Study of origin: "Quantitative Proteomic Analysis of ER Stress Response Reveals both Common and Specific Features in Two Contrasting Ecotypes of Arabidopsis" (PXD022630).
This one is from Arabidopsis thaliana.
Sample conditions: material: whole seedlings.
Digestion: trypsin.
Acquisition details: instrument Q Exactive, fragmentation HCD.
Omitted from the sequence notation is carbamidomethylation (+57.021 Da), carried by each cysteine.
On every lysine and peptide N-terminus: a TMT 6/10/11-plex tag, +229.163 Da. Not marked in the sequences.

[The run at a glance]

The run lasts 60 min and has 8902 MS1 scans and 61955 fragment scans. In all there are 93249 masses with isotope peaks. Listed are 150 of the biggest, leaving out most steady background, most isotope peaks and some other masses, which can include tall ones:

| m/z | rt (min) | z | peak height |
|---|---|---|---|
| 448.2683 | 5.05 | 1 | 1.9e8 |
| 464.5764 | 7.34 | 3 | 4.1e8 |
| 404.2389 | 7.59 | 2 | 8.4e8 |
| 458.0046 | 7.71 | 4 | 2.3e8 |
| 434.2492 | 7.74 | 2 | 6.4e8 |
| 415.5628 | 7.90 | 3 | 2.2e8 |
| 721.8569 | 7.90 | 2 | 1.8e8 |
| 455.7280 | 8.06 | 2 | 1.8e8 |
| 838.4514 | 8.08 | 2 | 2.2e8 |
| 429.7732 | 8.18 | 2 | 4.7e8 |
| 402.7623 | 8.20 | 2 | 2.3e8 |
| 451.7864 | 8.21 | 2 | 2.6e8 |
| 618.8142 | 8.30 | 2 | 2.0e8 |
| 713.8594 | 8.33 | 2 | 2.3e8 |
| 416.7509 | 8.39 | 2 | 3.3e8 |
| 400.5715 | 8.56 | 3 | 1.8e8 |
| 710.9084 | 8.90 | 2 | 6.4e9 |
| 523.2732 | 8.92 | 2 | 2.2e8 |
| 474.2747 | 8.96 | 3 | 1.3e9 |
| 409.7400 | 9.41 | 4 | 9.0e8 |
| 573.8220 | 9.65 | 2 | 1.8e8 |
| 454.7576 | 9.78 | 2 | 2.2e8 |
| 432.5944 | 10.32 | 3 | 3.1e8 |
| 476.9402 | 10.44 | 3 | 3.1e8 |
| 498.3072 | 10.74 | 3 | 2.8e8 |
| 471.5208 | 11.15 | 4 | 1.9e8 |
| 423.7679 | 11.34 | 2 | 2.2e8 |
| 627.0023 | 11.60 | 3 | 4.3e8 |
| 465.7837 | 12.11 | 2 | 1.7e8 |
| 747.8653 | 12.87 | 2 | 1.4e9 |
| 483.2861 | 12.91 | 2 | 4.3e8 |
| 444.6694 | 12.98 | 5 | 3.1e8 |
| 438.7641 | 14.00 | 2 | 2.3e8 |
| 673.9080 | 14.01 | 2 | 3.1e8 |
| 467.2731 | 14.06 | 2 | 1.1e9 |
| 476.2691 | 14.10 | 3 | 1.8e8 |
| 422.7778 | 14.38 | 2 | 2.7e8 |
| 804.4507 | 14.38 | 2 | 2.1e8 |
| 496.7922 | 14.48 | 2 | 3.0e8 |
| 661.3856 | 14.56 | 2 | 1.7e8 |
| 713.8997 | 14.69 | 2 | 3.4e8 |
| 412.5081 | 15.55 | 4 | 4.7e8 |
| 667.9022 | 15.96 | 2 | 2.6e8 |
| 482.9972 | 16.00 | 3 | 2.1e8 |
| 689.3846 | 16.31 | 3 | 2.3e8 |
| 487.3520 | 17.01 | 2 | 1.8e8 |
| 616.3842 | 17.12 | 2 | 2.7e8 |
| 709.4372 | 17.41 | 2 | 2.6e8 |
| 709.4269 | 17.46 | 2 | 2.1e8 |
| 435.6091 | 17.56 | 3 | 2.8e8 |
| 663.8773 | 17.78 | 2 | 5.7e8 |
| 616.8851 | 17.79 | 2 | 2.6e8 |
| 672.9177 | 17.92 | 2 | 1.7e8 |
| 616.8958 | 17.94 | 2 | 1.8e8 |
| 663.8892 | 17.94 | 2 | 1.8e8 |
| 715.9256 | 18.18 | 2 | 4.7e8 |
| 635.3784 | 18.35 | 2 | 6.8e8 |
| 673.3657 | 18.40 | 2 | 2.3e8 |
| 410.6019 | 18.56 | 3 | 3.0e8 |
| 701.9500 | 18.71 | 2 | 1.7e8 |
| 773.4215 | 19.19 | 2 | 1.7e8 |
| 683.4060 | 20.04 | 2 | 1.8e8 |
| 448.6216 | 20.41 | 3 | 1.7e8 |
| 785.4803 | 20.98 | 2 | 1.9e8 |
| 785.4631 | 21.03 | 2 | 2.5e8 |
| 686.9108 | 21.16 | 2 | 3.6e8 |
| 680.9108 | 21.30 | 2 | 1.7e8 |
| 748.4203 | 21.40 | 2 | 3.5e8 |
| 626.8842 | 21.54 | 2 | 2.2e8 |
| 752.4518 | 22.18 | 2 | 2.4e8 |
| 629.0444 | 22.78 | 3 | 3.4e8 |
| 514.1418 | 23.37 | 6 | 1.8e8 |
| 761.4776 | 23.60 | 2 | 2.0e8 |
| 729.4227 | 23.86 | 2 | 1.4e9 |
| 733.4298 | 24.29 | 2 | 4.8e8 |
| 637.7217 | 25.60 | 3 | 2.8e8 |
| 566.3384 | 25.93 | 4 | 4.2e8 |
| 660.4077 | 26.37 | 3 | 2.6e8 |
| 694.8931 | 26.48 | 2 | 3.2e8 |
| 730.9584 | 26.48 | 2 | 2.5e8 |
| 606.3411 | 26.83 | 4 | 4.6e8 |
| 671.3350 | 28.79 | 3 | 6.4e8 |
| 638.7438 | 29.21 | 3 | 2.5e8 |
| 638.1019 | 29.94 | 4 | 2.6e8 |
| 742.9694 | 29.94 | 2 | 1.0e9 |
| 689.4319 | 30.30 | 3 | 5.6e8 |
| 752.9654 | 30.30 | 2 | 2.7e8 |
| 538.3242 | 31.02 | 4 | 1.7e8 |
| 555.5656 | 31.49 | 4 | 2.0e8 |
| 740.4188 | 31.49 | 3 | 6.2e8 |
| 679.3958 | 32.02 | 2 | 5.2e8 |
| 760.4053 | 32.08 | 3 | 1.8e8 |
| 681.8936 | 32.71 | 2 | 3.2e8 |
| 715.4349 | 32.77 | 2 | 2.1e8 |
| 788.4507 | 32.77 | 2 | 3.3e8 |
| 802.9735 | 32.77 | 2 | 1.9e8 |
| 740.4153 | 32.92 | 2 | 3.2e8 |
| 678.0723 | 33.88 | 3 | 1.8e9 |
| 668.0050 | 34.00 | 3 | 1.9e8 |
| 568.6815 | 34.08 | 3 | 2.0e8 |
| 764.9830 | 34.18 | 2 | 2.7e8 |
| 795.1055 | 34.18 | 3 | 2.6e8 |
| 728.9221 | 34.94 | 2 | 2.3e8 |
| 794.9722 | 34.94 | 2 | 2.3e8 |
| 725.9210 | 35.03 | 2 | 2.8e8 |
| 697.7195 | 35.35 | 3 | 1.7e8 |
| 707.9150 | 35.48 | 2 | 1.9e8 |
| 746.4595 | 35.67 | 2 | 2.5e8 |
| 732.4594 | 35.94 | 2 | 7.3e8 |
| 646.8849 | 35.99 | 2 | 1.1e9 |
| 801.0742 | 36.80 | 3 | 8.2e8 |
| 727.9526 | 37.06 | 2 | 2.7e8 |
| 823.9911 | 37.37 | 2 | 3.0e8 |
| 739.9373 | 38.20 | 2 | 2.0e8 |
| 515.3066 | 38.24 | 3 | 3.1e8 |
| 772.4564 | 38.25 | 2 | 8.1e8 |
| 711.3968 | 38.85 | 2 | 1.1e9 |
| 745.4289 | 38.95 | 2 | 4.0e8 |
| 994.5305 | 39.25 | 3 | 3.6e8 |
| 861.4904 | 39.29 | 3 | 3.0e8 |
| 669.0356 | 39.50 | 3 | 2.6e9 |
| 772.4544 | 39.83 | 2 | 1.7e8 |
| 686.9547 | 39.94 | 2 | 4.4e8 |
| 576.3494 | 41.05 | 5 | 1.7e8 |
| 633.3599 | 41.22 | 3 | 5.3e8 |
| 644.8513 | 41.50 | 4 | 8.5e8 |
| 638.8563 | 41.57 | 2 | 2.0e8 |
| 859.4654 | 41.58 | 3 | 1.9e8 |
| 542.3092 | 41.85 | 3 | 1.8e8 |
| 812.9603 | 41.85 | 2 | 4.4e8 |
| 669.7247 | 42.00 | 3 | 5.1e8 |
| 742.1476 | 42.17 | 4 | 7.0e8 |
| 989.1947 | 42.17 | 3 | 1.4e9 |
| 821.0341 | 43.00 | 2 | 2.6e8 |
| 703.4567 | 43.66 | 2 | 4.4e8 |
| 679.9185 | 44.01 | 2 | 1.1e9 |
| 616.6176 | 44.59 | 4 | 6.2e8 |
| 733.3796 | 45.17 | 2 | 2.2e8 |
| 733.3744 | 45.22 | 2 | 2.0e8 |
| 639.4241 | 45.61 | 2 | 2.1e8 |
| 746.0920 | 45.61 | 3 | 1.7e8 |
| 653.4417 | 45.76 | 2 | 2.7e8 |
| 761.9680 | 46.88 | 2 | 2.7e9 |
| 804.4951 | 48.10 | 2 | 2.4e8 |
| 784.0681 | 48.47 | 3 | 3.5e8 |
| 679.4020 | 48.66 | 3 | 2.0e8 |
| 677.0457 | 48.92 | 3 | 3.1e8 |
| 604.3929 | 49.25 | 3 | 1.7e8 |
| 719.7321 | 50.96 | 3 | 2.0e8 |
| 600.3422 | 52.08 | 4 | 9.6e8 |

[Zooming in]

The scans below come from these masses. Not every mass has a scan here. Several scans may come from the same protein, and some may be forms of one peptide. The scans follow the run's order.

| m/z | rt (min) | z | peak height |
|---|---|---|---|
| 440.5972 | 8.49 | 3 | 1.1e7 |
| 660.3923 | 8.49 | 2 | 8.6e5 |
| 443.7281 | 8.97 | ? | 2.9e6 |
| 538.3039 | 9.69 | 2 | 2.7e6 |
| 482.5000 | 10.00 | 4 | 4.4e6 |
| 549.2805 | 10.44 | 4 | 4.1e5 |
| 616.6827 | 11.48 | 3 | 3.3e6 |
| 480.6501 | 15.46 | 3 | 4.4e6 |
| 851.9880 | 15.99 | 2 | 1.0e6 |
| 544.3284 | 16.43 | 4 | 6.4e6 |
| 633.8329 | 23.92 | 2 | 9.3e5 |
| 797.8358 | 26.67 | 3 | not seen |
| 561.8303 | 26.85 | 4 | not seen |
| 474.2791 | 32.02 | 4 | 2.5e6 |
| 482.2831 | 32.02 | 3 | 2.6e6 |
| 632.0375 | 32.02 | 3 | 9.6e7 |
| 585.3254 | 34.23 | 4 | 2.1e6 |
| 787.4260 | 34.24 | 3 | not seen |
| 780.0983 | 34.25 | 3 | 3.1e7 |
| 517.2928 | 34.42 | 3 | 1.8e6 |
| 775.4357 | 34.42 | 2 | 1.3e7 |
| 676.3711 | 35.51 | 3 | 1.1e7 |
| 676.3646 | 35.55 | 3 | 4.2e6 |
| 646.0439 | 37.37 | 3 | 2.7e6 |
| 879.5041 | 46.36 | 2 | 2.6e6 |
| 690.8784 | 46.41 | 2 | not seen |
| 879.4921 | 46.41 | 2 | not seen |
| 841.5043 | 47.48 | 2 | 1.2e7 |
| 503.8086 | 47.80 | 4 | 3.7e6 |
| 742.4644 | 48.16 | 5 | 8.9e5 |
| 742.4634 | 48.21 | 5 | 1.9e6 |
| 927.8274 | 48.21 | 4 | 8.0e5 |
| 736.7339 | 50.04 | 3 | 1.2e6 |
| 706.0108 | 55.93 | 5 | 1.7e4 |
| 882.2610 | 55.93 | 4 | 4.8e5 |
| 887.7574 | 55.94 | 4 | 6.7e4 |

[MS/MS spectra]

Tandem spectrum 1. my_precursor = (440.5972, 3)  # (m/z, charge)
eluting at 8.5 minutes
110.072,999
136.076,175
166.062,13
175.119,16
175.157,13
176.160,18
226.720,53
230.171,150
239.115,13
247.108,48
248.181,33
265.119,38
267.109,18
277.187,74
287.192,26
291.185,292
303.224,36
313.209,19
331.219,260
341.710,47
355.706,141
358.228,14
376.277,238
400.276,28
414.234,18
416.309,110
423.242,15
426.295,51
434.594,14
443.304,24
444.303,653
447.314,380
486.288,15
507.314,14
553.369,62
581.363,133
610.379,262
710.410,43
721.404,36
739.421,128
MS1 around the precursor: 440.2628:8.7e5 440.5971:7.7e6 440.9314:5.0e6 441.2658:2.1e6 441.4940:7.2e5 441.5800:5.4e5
Peak identities:
110.07 imm H
136.08 imm Y
230.17 cleaved tag
239.12 int(HE-CO)
267.11 int(HE)
291.19 b3 2+
303.22 a1
331.22 b1
355.71 b4 2+
376.28 y1
416.31 a2
426.30 b2-H2O
434.59 precursor-H2O 3+
444.30 b2
447.31 y2
553.37 a3
581.36 b3
610.38 y3
710.41 b4
721.40 y4-H2O
739.42 y4
Best match: TIHEYAK
Certainty: 90%
Alternative assignments: none

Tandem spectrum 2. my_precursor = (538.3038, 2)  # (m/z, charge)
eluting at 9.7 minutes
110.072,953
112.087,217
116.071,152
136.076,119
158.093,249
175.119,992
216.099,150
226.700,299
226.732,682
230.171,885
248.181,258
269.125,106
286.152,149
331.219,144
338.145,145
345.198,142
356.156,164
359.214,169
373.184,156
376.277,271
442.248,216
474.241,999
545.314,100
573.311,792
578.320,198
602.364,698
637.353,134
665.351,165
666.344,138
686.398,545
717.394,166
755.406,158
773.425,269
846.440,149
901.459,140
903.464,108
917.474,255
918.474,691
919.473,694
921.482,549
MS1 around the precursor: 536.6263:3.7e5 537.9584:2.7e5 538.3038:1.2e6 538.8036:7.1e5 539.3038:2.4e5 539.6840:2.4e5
Peak identities:
112.09 imm R-NH3
158.09 y1-NH3
175.12 y1
216.10 int(SQ)
230.17 cleaved tag
286.15 y2-NH3
331.22 a1
359.21 b1
373.18 y3-NH3
474.24 b2
545.31 a3
573.31 b3
602.36 y5
686.40 b4
717.39 y6
755.41 b5-H2O
773.43 b5
Best match: EDVLSQR
Certainty: 95%
Alternative assignments: none

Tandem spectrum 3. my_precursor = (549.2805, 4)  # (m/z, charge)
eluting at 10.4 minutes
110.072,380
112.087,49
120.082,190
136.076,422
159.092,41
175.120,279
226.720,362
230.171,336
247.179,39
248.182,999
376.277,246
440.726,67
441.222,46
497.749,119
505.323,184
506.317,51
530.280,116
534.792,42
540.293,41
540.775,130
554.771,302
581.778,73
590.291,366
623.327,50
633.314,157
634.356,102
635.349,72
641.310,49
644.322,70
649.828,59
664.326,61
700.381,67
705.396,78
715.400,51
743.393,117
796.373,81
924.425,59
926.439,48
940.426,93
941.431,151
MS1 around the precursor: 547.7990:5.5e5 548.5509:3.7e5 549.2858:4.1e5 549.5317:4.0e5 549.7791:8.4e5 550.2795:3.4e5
Peak identities:
110.07 imm H
120.08 imm F
136.08 imm Y
230.17 cleaved tag
376.28 y1
440.73 b6 2+
441.22 b6 2+ 13C
497.75 b7 2+
505.32 y2
506.32 y2 13C
530.28 b3
534.79 y7-H2O 2+
554.77 b8 2+
581.78 b9-NH3 2+
590.29 b9 2+
634.36 y3
635.35 y3 13C
644.32 b4
705.40 y4
715.40 a5
743.39 b5
Best match: GENNVHNNAFYAEEK
Certainty: 90%
Alternative assignments: none

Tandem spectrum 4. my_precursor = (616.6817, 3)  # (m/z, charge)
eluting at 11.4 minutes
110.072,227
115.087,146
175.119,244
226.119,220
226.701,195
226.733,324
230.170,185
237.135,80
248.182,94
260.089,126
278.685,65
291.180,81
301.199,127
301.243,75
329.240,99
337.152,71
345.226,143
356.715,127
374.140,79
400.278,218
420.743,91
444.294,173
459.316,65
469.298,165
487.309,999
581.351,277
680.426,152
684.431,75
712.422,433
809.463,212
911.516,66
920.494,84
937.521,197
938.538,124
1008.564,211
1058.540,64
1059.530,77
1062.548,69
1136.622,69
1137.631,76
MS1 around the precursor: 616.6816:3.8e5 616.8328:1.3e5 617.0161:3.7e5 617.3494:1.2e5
Peak identities:
110.07 imm H
175.12 y1
226.12 int(PQ)
230.17 cleaved tag
237.14 int(VH)
291.18 y5 2+
301.24 a1
329.24 b1
345.23 y3
400.28 b2
444.29 y4
459.32 a3
469.30 b3-H2O
487.31 b3
581.35 y5
680.43 y6
684.43 a5
712.42 b5
809.46 y7
911.52 b7
920.49 y8-NH3
937.52 y8
938.54 y8 13C
1008.56 y9
1136.62 y10
1137.63 y10 13C
Best match: VASPQQAQEVHVAVR
Certainty: 90%
Alternative assignments: none

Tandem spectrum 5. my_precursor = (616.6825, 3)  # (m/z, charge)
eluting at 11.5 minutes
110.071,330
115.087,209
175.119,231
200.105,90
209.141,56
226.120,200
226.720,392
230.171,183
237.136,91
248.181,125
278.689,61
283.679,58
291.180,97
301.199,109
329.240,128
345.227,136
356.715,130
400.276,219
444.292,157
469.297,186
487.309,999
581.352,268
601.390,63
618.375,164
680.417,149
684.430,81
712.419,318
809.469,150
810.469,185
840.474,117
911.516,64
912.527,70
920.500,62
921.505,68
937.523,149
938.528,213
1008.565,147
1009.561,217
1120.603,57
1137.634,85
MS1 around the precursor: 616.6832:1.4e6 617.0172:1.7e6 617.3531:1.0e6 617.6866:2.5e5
The same precursor as scan 4 and at about the same time. Recurring here: scan 4's y3, y4, y5, y5 2+, y6, y7, y8 and y9.
Peak identities:
110.07 imm H
175.12 y1
200.11 int(QA)
209.14 int(VH-CO)
226.12 int(PQ)
230.17 cleaved tag
237.14 int(VH)
291.18 y5 2+
329.24 b1
345.23 y3
400.28 b2
444.29 y4
469.30 b3-H2O
487.31 b3
581.35 y5
680.42 y6
684.43 a5
712.42 b5
809.47 y7
840.47 b6
911.52 b7
912.53 b7 13C
920.50 y8-NH3
921.51 y8-NH3 13C
937.52 y8
1008.57 y9
Best match: VASPQQAQEVHVAVR
Certainty: 90%
Alternative assignments: none

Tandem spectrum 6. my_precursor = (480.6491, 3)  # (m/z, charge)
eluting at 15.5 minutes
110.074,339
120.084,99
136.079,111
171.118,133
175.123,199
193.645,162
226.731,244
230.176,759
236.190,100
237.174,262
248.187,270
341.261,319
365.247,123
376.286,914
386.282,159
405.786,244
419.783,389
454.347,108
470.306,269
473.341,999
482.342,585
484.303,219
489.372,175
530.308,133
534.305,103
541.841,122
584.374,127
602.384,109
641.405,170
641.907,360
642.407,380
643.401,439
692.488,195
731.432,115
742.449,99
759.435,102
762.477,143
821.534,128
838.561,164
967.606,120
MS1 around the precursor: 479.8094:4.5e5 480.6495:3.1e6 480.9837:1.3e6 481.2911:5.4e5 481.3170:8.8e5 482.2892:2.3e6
Peak identities:
193.65 b1 2+
230.18 cleaved tag
237.17 y2 2+
376.29 y1
386.28 b1
419.78 b5 2+
473.34 y2
482.34 b2-NH3
484.30 b6 2+
584.37 y3-H2O
602.38 y3
692.49 b4-NH3
731.43 y4
821.53 b5-NH3
838.56 b5
967.61 b6
Best match: RIPLEEPK
Certainty: 99%
Alternative assignments: none

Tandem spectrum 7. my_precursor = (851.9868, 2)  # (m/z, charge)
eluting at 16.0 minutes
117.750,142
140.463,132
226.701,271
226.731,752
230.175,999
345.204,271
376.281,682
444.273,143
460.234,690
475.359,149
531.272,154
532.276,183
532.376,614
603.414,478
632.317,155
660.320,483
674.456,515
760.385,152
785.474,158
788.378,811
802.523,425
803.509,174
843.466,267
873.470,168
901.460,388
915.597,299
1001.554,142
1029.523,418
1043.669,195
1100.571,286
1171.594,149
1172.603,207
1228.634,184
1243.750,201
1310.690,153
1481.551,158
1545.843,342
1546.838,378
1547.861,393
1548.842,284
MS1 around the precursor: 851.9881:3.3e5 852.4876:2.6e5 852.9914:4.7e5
Peak identities:
230.18 cleaved tag
345.20 b1
376.28 y1
460.23 b2
475.36 y2
531.27 b3
532.38 y3
603.41 y4
632.32 a4
660.32 b4
674.46 y5
760.39 a5
785.47 y6-NH3
788.38 b5
802.52 y6
843.47 precursor-NH3 2+
873.47 a6
901.46 b6
915.60 y7
1029.52 b7
1043.67 y8
1100.57 b8
1171.59 b9
1172.60 b9 13C
1228.63 b10
1243.75 y10
1310.69 b11-NH3
Best match: DDAEQLQAAGVK
Certainty: 99%
Alternative assignments: none

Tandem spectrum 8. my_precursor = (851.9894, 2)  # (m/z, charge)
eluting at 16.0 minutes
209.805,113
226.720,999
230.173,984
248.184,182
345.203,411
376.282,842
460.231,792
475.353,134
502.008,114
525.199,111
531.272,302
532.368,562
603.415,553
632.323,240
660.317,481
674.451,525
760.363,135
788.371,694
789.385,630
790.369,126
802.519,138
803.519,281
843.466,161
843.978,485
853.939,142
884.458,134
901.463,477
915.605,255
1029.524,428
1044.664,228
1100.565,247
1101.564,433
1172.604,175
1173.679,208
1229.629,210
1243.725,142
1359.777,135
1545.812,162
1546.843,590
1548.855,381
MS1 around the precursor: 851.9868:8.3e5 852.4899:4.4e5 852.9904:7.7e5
The same precursor as scan 7 and at about the same time. Shared peaks include scan 7's b8, y1, y2, y3, y4, y5, y6 and y7.
Peak identities:
230.17 cleaved tag
345.20 b1
376.28 y1
460.23 b2
475.35 y2
531.27 b3
532.37 y3
603.42 y4
632.32 a4
660.32 b4
674.45 y5
788.37 b5
789.39 b5 13C
802.52 y6
843.47 precursor-NH3 2+
901.46 b6
915.61 y7
1029.52 b7
1100.57 b8
Best match: DDAEQLQAAGVK
Certainty: 99%
Alternative assignments: none

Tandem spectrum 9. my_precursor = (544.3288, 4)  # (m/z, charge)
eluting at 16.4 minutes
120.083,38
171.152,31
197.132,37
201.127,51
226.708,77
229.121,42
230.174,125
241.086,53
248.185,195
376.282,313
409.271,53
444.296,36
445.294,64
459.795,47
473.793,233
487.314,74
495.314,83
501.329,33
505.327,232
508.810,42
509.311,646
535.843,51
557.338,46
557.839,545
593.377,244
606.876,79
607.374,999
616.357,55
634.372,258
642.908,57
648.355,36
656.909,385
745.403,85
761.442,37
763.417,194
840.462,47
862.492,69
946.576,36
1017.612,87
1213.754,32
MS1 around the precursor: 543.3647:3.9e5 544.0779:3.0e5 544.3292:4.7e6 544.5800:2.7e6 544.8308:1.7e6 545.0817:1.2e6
Peak identities:
197.13 int(PV)
201.13 int(VE-CO)
229.12 int(VE)
230.17 cleaved tag
376.28 y1
409.27 b3 2+
473.79 b4 2+
487.31 y2-H2O
505.33 y2
509.31 b5 2+
557.84 b6 2+
607.37 b7 2+
616.36 y3-H2O
634.37 y3
656.91 b8 2+
745.40 y4-H2O
763.42 y4
862.49 y5
946.58 b4
1017.61 b5
Best match: KTEEAPVVVEEEK
Certainty: 99%
Alternative assignments: none

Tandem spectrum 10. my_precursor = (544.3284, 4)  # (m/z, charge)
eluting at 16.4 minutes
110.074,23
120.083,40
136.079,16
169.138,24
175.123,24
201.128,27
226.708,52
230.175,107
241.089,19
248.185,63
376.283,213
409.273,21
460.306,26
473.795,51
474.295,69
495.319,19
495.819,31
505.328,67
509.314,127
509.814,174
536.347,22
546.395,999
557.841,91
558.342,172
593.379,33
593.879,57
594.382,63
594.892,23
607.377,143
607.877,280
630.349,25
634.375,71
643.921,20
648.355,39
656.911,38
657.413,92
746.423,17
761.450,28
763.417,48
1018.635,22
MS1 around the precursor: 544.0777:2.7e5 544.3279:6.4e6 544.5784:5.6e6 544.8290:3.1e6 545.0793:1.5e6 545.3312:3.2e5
Same precursor as scan 9 and at about the same time. The peaks in common include scan 9's b5 2+, b6 2+, b7 2+, b8 2+, y1, y2, y3 and y4.
Peak identities:
230.18 cleaved tag
376.28 y1
409.27 b3 2+
473.80 b4 2+
505.33 y2
509.31 b5 2+
557.84 b6 2+
607.38 b7 2+
634.38 y3
656.91 b8 2+
763.42 y4
Best match: KTEEAPVVVEEEK
Certainty: 99%
Alternative assignments: none

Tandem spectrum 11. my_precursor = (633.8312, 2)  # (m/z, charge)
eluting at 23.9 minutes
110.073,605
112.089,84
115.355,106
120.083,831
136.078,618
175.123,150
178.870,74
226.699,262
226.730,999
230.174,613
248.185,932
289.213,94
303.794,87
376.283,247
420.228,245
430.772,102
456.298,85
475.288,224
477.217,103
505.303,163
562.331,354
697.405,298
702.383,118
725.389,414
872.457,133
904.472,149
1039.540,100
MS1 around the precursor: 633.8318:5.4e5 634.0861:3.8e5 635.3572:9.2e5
Peak identities: none made
Best match: no peptide assigned

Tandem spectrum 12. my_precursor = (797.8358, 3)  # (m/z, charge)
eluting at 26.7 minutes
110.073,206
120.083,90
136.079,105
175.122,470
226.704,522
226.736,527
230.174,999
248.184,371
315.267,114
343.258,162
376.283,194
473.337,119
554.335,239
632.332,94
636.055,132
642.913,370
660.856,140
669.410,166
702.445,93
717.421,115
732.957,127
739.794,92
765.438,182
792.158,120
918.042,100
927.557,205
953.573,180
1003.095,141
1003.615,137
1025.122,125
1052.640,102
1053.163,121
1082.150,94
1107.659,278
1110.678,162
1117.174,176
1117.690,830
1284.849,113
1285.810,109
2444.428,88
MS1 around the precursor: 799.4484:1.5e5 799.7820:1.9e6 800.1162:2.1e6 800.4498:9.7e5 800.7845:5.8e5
Peak identities:
136.08 imm Y
175.12 y1
230.17 cleaved tag
315.27 a1
343.26 b1
554.34 b5 2+
642.91 y9 2+
717.42 y6
732.96 b6 2+
792.16 precursor-NH3 3+
918.04 b9 2+
927.56 y8
953.57 b10 2+
1003.10 b11 2+
1025.12 y13 2+
1052.64 b12 2+
1107.66 b5
Best match: LYKEDKPLCAVVIR
Certainty: 99%
Alternative assignments: none

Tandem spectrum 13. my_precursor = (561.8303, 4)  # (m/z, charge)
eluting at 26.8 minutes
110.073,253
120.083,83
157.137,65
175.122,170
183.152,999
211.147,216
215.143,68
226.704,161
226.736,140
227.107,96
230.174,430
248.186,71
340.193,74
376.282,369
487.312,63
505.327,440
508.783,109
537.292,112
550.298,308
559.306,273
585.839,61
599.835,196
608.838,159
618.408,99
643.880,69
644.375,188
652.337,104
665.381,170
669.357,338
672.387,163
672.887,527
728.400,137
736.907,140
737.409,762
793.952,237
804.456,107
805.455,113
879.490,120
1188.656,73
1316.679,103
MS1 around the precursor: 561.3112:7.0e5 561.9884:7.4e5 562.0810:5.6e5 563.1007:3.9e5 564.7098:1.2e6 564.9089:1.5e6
Peak identities:
110.07 imm H
230.17 cleaved tag
340.19 int(LPE)
376.28 y1
487.31 y2-H2O
505.33 y2
508.78 b7 2+
550.30 b8-H2O 2+
559.31 b8 2+
599.84 b9-H2O 2+
608.84 b9 2+
618.41 y3
665.38 b10 2+
879.49 b6
Best match: TVAYTNHTVLPEALEK
Certainty: 98%
Alternative assignments: none

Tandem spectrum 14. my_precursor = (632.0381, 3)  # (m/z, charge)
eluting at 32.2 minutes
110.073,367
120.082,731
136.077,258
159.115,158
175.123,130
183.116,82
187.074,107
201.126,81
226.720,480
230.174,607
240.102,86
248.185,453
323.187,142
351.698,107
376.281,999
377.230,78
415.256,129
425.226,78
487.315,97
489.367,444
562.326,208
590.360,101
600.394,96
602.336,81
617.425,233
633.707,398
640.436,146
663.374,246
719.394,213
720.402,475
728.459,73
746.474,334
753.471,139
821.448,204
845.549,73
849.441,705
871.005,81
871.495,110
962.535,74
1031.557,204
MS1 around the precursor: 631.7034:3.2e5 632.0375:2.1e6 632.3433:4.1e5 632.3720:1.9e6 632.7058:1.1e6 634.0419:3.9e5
Peak identities:
120.08 imm F
183.12 int(IS-H2O)
187.07 int(GE)
201.13 int(IS)
230.17 cleaved tag
376.28 y1
415.26 b3
489.37 y2
562.33 b4
600.39 y3-NH3
617.43 y3
663.37 b5
720.40 b6
728.46 y4-H2O
746.47 y4
821.45 a7
845.55 y5
849.44 b7
962.54 b8
1031.56 b9-H2O
Best match: GGAFTGEISVEQLK
Certainty: 99%
Alternative assignments: none

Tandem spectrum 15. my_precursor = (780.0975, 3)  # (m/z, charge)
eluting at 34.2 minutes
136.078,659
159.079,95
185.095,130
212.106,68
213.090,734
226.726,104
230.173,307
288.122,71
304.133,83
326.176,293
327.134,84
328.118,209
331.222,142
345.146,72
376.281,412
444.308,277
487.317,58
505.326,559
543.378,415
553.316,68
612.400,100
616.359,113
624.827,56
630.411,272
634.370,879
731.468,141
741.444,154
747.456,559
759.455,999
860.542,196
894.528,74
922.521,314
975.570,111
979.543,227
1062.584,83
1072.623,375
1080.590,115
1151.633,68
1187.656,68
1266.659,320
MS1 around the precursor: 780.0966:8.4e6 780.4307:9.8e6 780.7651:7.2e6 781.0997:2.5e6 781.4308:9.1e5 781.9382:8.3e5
Peak identities:
136.08 imm Y
159.08 int(GT)
185.10 int(DP-CO)
213.09 int(DP)
230.17 cleaved tag
288.12 int(TAD)
326.18 int(PDL)
328.12 int(DPD)
331.22 b1
345.15 int(GTAD)
376.28 y1
444.31 b2
487.32 y2-H2O
505.33 y2
543.38 b3
612.40 b4-H2O
616.36 y3-H2O
630.41 b4
634.37 y3
731.47 a5
741.44 b5-H2O
747.46 y4
759.46 b5
860.54 y5
894.53 a6
922.52 b6
975.57 y6
979.54 b7
1062.58 b8-H2O
1072.62 y7
1080.59 b8
1151.63 b9
1187.66 y8
1266.66 b10
Best match: TIVSEYGTADPDLLEEK
Certainty: 99%
Alternative assignments: none

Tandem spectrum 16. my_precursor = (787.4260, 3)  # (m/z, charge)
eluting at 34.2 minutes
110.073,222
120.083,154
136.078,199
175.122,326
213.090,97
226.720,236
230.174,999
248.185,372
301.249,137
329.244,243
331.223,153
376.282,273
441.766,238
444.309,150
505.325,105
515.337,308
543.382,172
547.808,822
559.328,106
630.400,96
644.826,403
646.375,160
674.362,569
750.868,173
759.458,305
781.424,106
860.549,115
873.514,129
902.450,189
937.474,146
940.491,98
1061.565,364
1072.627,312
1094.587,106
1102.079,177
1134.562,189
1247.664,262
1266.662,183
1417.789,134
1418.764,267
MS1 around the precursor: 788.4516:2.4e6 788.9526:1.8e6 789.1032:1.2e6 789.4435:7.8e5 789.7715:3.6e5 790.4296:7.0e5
Relative to scan 15, this peptide measures about 21.99 Da heavier. The peaks in common include scan 15's b1, b2, b3, b5, b10, y1, y2 and y5.
Peak identities:
136.08 imm Y
230.17 cleaved tag
331.22 b1
376.28 y1
444.31 b2
505.33 y2
543.38 b3
547.81 y7 2+
759.46 b5
781.42 precursor-H2O 3+
860.55 y5
1266.66 b10
Best match: TIVSEYGTADPDLLEEK plus a sodium ion in place of a proton (+21.982 Da), site not determined
Certainty: 90%
Alternative assignments: none

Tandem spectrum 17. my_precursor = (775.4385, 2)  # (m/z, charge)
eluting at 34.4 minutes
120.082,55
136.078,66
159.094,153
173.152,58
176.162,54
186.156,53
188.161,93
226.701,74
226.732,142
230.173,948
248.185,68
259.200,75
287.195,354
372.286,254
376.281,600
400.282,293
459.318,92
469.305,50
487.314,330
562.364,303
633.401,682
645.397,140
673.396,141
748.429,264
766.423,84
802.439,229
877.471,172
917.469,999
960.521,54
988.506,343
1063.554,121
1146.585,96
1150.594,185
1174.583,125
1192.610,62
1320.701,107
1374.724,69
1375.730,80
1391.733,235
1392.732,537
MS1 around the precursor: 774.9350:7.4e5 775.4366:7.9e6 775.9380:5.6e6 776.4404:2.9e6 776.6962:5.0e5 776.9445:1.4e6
Peak identities:
159.09 imm W
230.17 cleaved tag
259.20 a1
287.20 b1
372.29 a2
376.28 y1
400.28 b2
459.32 a3
469.31 b3-H2O
487.31 b3
562.36 y2
633.40 y3
645.40 a4
673.40 b4
748.43 y4
766.42 precursor-H2O 2+
802.44 b5
877.47 y5
917.47 b6
960.52 a7
988.51 b7
1063.55 y6
1146.59 a8
1150.59 y7
1174.58 b8
Best match: GLSWEDAWK
Certainty: 99%
Alternative assignments: none

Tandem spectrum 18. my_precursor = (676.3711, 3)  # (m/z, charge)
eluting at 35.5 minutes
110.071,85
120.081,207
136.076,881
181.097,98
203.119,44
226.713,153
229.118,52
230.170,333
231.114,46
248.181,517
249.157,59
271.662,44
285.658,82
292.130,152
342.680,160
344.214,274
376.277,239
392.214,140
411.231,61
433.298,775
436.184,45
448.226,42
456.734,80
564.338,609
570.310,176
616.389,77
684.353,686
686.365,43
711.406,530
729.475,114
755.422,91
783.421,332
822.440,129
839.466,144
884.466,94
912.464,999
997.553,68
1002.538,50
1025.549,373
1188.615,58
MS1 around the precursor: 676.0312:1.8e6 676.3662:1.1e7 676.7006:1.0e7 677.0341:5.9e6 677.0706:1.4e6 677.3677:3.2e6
Peak identities:
120.08 imm F
136.08 imm Y
229.12 int(VE)
230.17 cleaved tag
292.13 int(YQ)
344.21 b1
376.28 y1
433.30 y2
564.34 y3
570.31 b3
684.35 b4
711.41 y4
755.42 a5
783.42 b5
822.44 y5-NH3
839.47 y5
884.47 a6
912.46 b6
997.55 a7
1002.54 y6
1025.55 b7
1188.62 b8
Best match: NPENVELYQFMGK
Certainty: 99%
Alternative assignments: none

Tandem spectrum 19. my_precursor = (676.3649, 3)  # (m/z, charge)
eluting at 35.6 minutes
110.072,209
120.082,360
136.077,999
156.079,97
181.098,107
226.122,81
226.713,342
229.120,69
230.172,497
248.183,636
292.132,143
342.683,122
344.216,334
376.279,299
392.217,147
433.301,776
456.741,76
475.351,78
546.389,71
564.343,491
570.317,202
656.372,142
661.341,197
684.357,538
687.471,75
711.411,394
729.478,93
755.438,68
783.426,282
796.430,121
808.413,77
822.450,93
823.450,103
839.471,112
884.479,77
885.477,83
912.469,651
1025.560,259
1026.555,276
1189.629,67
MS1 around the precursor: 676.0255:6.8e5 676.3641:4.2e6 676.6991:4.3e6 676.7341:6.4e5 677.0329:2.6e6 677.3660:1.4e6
Same precursor as scan 18 and at about the same time. Recurring here: that scan's b5, b6, b7, y1, y2, y3, y4 and y5.
Peak identities:
120.08 imm F
136.08 imm Y
229.12 int(VE)
230.17 cleaved tag
292.13 int(YQ)
344.22 b1
376.28 y1
433.30 y2
564.34 y3
570.32 b3
684.36 b4
711.41 y4
755.44 a5
783.43 b5
822.45 y5-NH3
839.47 y5
884.48 a6
885.48 a6 13C
912.47 b6
1025.56 b7
1026.56 b7 13C
Best match: NPENVELYQFMGK
Certainty: 99%
Alternative assignments: none

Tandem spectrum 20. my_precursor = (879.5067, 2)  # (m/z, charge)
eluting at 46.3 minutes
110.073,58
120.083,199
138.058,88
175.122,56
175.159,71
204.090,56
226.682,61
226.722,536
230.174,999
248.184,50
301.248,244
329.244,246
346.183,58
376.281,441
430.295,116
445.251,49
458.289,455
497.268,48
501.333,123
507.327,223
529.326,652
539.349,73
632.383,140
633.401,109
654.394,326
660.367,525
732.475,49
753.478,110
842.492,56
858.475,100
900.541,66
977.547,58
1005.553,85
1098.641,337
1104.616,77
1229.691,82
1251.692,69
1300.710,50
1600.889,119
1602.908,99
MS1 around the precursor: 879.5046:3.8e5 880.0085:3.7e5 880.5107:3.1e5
Peak identities:
120.08 imm F
230.17 cleaved tag
301.25 a1
329.24 b1
346.18 int(PTF)
376.28 y1
430.30 a2
445.25 int(PTFV)
458.29 b2
501.33 a3
507.33 y2
529.33 b3
632.38 a4
654.39 y3
660.37 b4
753.48 y4
858.48 b6
900.54 y5
977.55 a7
1005.55 b7
1098.64 y7
1104.62 b8
1229.69 y8
1251.69 b9
1300.71 y9
Best match: VEAMPTFVFMK
Certainty: 99%
Alternative assignments: none

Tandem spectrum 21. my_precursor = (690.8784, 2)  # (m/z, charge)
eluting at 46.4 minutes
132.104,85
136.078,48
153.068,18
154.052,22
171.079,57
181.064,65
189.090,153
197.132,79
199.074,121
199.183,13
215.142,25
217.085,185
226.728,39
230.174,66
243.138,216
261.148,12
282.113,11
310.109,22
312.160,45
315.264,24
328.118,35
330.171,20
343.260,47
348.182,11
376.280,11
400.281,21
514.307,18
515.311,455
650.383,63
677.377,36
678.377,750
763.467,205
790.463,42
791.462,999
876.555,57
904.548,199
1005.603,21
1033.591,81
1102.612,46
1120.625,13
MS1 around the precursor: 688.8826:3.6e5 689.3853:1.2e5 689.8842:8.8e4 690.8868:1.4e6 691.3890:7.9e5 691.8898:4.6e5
Peak identities:
132.10 y1
136.08 imm Y
189.09 int(ES-CO)
199.07 int(ES-H2O)
217.09 int(ES)
230.17 cleaved tag
243.14 y2-H2O
261.15 y2
315.26 a1
330.17 y3-H2O
343.26 b1
348.18 y3
400.28 b2
515.31 b3
650.38 a4
678.38 b4
763.47 a5
791.46 b5
876.56 a6
904.55 b6
1005.60 a7
1033.59 b7
1102.61 b8-H2O
1120.63 b8
Best match: LGDYLIESEL
Certainty: 90%
Alternative assignments: none

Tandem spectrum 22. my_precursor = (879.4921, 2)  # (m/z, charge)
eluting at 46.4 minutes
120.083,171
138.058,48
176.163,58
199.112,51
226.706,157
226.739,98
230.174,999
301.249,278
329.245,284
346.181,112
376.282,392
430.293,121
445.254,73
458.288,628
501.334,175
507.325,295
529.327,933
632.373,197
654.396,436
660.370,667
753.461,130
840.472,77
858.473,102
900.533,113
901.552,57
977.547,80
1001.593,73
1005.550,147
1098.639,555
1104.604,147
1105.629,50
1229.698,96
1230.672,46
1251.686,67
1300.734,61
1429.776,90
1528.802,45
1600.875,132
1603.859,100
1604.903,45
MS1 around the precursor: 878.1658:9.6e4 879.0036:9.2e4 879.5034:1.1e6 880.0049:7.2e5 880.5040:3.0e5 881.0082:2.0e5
The same precursor as scan 20 and at about the same time. Shared peaks include that scan's y1, y2, y3, y4, y5, y7, y8 and y9.
Peak identities:
120.08 imm F
199.11 int(PT)
230.17 cleaved tag
301.25 a1
329.25 b1
346.18 int(PTF)
376.28 y1
430.29 a2
445.25 int(PTFV)
458.29 b2
501.33 a3
507.33 y2
529.33 b3
632.37 a4
654.40 y3
660.37 b4
753.46 y4
840.47 b6-H2O
858.47 b6
900.53 y5
977.55 a7
1001.59 y6
1005.55 b7
1098.64 y7
1104.60 b8
1229.70 y8
1251.69 b9
1300.73 y9
1429.78 y10
Best match: VEAMPTFVFMK
Certainty: 90%
Alternative assignments: none

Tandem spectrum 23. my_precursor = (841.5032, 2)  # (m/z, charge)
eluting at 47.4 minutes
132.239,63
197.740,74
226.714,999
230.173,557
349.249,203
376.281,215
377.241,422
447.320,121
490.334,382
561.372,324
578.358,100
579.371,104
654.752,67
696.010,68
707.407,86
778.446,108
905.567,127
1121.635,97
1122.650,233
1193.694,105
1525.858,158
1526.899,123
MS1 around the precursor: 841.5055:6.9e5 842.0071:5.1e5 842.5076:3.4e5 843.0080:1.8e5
Peak identities:
230.17 cleaved tag
349.25 a1
376.28 y1
377.24 b1
447.32 y2
490.33 b2
561.37 b3
578.36 y3
707.41 y4
778.45 y5
1121.64 y8
Best match: FIAPVFAEMAK
Certainty: 99%
Alternative assignments: none

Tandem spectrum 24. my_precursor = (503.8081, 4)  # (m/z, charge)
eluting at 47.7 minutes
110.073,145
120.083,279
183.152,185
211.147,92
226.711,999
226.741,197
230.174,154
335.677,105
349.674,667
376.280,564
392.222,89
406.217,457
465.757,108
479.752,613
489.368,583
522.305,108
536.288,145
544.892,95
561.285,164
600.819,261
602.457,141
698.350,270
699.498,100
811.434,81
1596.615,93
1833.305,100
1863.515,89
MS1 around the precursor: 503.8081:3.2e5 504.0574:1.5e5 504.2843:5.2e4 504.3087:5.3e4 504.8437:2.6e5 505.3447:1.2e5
Peak identities:
110.07 imm H
120.08 imm F
183.15 int(LP-CO)
211.15 int(LP)
230.17 cleaved tag
349.67 b4 2+
376.28 y1
406.22 b5 2+
479.75 b6 2+
489.37 y2
536.29 b7 2+
561.29 b3
600.82 b8 2+
602.46 y3
698.35 b4
699.50 y4
811.43 b5
Best match: DTDHLFIELPLLK
Certainty: 99%
Alternative assignments: none

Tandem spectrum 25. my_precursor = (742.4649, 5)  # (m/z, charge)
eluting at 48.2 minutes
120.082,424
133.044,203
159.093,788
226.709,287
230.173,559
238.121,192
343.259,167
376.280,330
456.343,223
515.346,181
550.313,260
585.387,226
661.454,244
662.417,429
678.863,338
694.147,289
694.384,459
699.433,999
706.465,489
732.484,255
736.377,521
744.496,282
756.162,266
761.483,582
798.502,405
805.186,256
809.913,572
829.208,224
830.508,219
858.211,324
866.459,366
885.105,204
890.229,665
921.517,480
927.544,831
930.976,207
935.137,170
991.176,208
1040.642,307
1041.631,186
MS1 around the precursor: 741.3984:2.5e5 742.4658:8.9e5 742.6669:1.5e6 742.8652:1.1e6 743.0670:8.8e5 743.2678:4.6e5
Peak identities:
120.08 imm F
230.17 cleaved tag
343.26 b1
376.28 y1
456.34 b2
585.39 b3
694.15 y13 3+
699.43 b4
706.47 y9 2+
732.48 y14 3+
744.50 y5
756.16 y15 3+
798.50 b5
805.19 y16 3+
885.11 y10 2+
890.23 y19 3+
927.54 b6
991.18 y12 2+
1040.64 b7
1041.63 b7 13C
Best match: ILENVELPSAFADVIVKPVNKPVTAK
Certainty: 99%
Alternative assignments: none

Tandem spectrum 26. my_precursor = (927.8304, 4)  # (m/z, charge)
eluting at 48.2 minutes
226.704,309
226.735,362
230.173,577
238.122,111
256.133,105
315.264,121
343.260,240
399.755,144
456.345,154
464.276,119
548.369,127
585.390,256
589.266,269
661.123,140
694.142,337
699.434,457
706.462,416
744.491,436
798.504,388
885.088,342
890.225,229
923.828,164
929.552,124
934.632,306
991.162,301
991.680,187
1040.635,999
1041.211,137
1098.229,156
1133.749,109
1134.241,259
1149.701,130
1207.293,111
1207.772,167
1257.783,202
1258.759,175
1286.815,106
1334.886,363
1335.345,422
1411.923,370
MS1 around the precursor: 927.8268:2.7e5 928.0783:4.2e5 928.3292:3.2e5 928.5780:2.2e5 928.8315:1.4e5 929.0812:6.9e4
Same neutral mass as scan 25, in a different charge state and at about the same time. Shared peaks include scan 25's b4, b5, b7, y5, y9 2+, y10 2+, y13 3+ and y19 3+.
Peak identities:
230.17 cleaved tag
238.12 int(PSA-H2O)
256.13 int(PSA)
315.26 a1
343.26 b1
456.35 b2
548.37 y3
585.39 b3
589.27 int(PSAFAD)
661.12 y12 3+
694.14 y13 3+
699.43 b4
706.46 y9 2+
744.49 y5
798.50 b5
885.09 y10 2+
890.23 y19 3+
934.63 y11 2+
1040.64 b7
1098.23 y14 2+
1133.75 y15 2+
1134.24 y15 2+ 13C
1207.29 y16 2+
1411.92 y9
Best match: ILENVELPSAFADVIVKPVNKPVTAK
Certainty: 99%
Alternative assignments: none

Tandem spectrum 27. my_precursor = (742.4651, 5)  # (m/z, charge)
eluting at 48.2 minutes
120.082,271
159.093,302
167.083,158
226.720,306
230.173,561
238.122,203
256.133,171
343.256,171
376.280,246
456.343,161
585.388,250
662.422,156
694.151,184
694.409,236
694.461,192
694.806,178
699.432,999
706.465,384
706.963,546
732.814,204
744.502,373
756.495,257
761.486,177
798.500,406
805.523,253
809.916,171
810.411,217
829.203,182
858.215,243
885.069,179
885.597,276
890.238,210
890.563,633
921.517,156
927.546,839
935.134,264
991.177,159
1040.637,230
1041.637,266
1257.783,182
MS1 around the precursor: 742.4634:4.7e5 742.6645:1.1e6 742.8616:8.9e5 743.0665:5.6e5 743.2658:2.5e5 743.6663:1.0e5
Same precursor as scan 25 and at about the same time. Shared peaks include scan 25's b6, b7, y1, y5, y9 2+, y12 2+, y13 3+ and y19 3+.
Peak identities:
120.08 imm F
230.17 cleaved tag
238.12 int(PSA-H2O)
256.13 int(PSA)
343.26 b1
376.28 y1
456.34 b2
585.39 b3
694.15 y13 3+
699.43 b4
706.47 y9 2+
706.96 y9 2+ 13C
744.50 y5
798.50 b5
890.24 y19 3+
890.56 y19 3+ 13C
927.55 b6
991.18 y12 2+
1040.64 b7
1041.64 b7 13C
Best match: ILENVELPSAFADVIVKPVNKPVTAK
Certainty: 99%
Alternative assignments: none

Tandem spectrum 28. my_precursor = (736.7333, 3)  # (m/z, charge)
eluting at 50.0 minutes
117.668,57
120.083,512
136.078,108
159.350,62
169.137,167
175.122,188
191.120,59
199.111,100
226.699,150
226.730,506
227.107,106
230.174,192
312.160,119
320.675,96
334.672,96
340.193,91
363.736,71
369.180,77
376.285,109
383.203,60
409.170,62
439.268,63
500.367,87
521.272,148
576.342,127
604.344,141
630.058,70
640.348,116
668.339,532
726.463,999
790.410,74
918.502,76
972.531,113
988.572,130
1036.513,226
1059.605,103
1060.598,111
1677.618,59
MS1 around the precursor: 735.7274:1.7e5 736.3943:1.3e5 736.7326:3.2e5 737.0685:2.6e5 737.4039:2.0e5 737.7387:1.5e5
Peak identities:
120.08 imm F
175.12 y1
199.11 int(PE-CO)
227.11 int(PE)
230.17 cleaved tag
312.16 int(PVD)
340.19 int(PEL)
363.74 y6 2+
369.18 int(PVDG)
439.27 int(PELV)
500.37 y4
521.27 b3
604.34 b4-CH4SO
640.35 a4
668.34 b4
726.46 y6
972.53 b8-CH4SO
988.57 y8
1036.51 b8
1059.61 y9
1060.60 y9 13C
Best match: SM(ox)GFPVDGLAFDPELVIR
Certainty: 90%
Alternative assignments: none

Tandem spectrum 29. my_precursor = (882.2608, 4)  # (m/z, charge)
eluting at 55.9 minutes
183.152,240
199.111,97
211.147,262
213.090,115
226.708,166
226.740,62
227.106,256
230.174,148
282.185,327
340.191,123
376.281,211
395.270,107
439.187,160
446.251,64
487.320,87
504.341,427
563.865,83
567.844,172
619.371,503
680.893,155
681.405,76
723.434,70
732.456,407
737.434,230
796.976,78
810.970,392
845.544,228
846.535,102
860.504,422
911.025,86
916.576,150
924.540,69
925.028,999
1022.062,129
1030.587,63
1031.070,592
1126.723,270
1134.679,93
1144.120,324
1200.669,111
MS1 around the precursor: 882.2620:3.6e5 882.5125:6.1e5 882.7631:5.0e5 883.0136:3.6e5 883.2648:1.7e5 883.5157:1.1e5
Peak identities:
183.15 int(LP-CO)
199.11 int(PE-CO)
211.15 int(LP)
213.09 int(PD)
227.11 int(PE)
230.17 cleaved tag
282.19 int(PLA)
340.19 int(PEL)
376.28 y1
395.27 int(LPLA)
439.19 int(EPDP)
446.25 b2
487.32 y2-NH3
504.34 y2
563.87 y8 2+
567.84 b6 2+
619.37 y3
680.89 b8 2+
681.41 b8 2+ 13C
732.46 y4
737.43 b9 2+
810.97 b10 2+
845.54 y5
846.54 y5 13C
860.50 b11 2+
916.58 y6
925.03 b12 2+
1022.06 b14-H2O 2+
1031.07 b14 2+
1126.72 y8
1134.68 b6
1144.12 b16 2+
1200.67 b17 2+
Best match: SEIMSKPELFVEPDPELPLALLDQK
Certainty: 99%
Alternative assignments: none

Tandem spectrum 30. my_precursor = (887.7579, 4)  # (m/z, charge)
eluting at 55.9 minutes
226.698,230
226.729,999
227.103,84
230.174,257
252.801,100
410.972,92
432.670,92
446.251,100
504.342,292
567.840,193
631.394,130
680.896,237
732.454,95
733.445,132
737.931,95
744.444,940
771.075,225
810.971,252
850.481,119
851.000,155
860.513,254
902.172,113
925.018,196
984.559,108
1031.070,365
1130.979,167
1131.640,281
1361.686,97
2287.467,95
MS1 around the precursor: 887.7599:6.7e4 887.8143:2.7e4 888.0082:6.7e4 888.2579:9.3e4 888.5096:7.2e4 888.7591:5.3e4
Peak identities:
227.10 int(PE)
230.17 cleaved tag
446.25 b2
504.34 y2
567.84 b6 2+
631.39 y9 2+
680.90 b8 2+
744.44 y11 2+
810.97 b10 2+
850.48 y13 2+
860.51 b11 2+
925.02 b12 2+
1031.07 b14 2+
Best match: SEIMSKPELFVEPDPELPLALLDQK with a sodium ion in place of a proton (+21.982 Da); the site is not settled
Certainty: 40%
Alternative assignments: none

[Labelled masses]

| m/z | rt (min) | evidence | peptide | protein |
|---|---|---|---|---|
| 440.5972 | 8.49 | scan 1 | TIHEYAK | PHS1 |
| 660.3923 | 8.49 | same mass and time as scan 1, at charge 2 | TIHEYAK | PHS1 |
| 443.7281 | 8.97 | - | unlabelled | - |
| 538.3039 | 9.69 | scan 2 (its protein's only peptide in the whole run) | EDVLSQR | Hydrolase family protein / HAD-superfamily protein (A0A5S9XI54) (or a close relative) (rests on one peptide) |
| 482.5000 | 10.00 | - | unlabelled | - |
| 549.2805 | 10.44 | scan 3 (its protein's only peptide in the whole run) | GENNVHNNAFYAEEK | CuAOzeta (rests on one peptide) |
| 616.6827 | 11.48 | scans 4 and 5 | VASPQQAQEVHVAVR | TIM |
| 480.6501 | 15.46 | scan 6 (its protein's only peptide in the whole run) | RIPLEEPK | NUP1 (rests on one peptide) |
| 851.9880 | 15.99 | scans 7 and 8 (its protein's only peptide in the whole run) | DDAEQLQAAGVK | BAG4 (rests on one peptide) |
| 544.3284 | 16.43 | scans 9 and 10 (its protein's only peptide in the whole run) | KTEEAPVVVEEEK | CCaP1 (rests on one peptide) |
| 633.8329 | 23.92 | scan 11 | unlabelled | - |
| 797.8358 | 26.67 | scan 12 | LYKEDKPLCAVVIR | At4g13780 |
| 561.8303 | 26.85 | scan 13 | TVAYTNHTVLPEALEK | PHS1 (or a close relative) |
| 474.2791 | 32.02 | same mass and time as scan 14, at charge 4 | GGAFTGEISVEQLK | TIM |
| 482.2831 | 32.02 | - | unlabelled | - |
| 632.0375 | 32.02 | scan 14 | GGAFTGEISVEQLK | TIM |
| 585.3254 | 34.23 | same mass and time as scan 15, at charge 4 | TIVSEYGTADPDLLEEK | PHS1 |
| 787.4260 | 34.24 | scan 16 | TIVSEYGTADPDLLEEK plus a sodium ion in place of a proton (+21.982 Da), site not determined | PHS1 |
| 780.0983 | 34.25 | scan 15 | TIVSEYGTADPDLLEEK | PHS1 |
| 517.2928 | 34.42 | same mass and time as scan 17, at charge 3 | GLSWEDAWK | PHS1 |
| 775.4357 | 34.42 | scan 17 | GLSWEDAWK | PHS1 |
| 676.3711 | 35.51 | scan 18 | NPENVELYQFMGK | At4g13780 |
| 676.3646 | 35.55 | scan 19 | NPENVELYQFMGK | At4g13780 |
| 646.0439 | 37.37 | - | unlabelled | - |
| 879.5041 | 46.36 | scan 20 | VEAMPTFVFMK | TRX5 |
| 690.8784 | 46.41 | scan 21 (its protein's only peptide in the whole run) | LGDYLIESEL | PRF1 (rests on one peptide) |
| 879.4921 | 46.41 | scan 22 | VEAMPTFVFMK | TRX5 |
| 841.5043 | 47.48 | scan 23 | FIAPVFAEMAK | TRX5 |
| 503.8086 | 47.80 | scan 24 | DTDHLFIELPLLK | At4g13780 |
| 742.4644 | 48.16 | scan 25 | ILENVELPSAFADVIVKPVNKPVTAK | PHS1 |
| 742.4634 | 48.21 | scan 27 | ILENVELPSAFADVIVKPVNKPVTAK | PHS1 |
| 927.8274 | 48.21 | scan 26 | ILENVELPSAFADVIVKPVNKPVTAK | PHS1 |
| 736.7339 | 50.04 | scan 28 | SM(ox)GFPVDGLAFDPELVIR | 5'-nucleotidase domain-containing protein 4 (A0A654G9M2) |
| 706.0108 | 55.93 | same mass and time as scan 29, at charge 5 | SEIMSKPELFVEPDPELPLALLDQK | 5'-nucleotidase domain-containing protein 4 (A0A654G9M2) |
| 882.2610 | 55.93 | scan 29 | SEIMSKPELFVEPDPELPLALLDQK | 5'-nucleotidase domain-containing protein 4 (A0A654G9M2) |
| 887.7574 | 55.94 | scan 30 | SEIMSKPELFVEPDPELPLALLDQK and a sodium ion in place of a proton (+21.982 Da), position not fixed by the fragments (only a guess) | 5'-nucleotidase domain-containing protein 4 (A0A654G9M2), if the peptide is right |

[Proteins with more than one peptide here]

- Scans 1, 13, 15, 16, 17, 25, 26 and 27: 5 peptides of Alpha-glucan phosphorylase 1 (PHS1, Q9LIB2). These scans cover residues 424-432, 437-452, 479-495, 501-526 and 945-951 of its 962 residues. 1 of the peptides could also come from a close relative.
- Scans 4, 5 and 14: 2 peptides of Triosephosphate isomerase, chloroplastic (TIM, Q9SKP6). These scans cover residues 131-144 and 235-249 of its 315 residues.
- Scans 12, 18, 19 and 24: 3 peptides of Methionine--tRNA ligase, cytoplasmic (At4g13780, Q9SVN5). These scans cover residues 201-213, 297-309 and 489-502 of its 797 residues.
- Scans 20, 22 and 23: 2 peptides of Thioredoxin H5 (TRX5, Q39241). These scans cover residues 44-54 and 78-88 of its 118 residues.
- Scans 28 and 29: 2 peptides of 5'-nucleotidase domain-containing protein 4 (AN1_LOCUS25143, A0A654G9M2). These scans cover residues 209-226 and 336-360 of its 642 residues. Scan 30 may belong here too.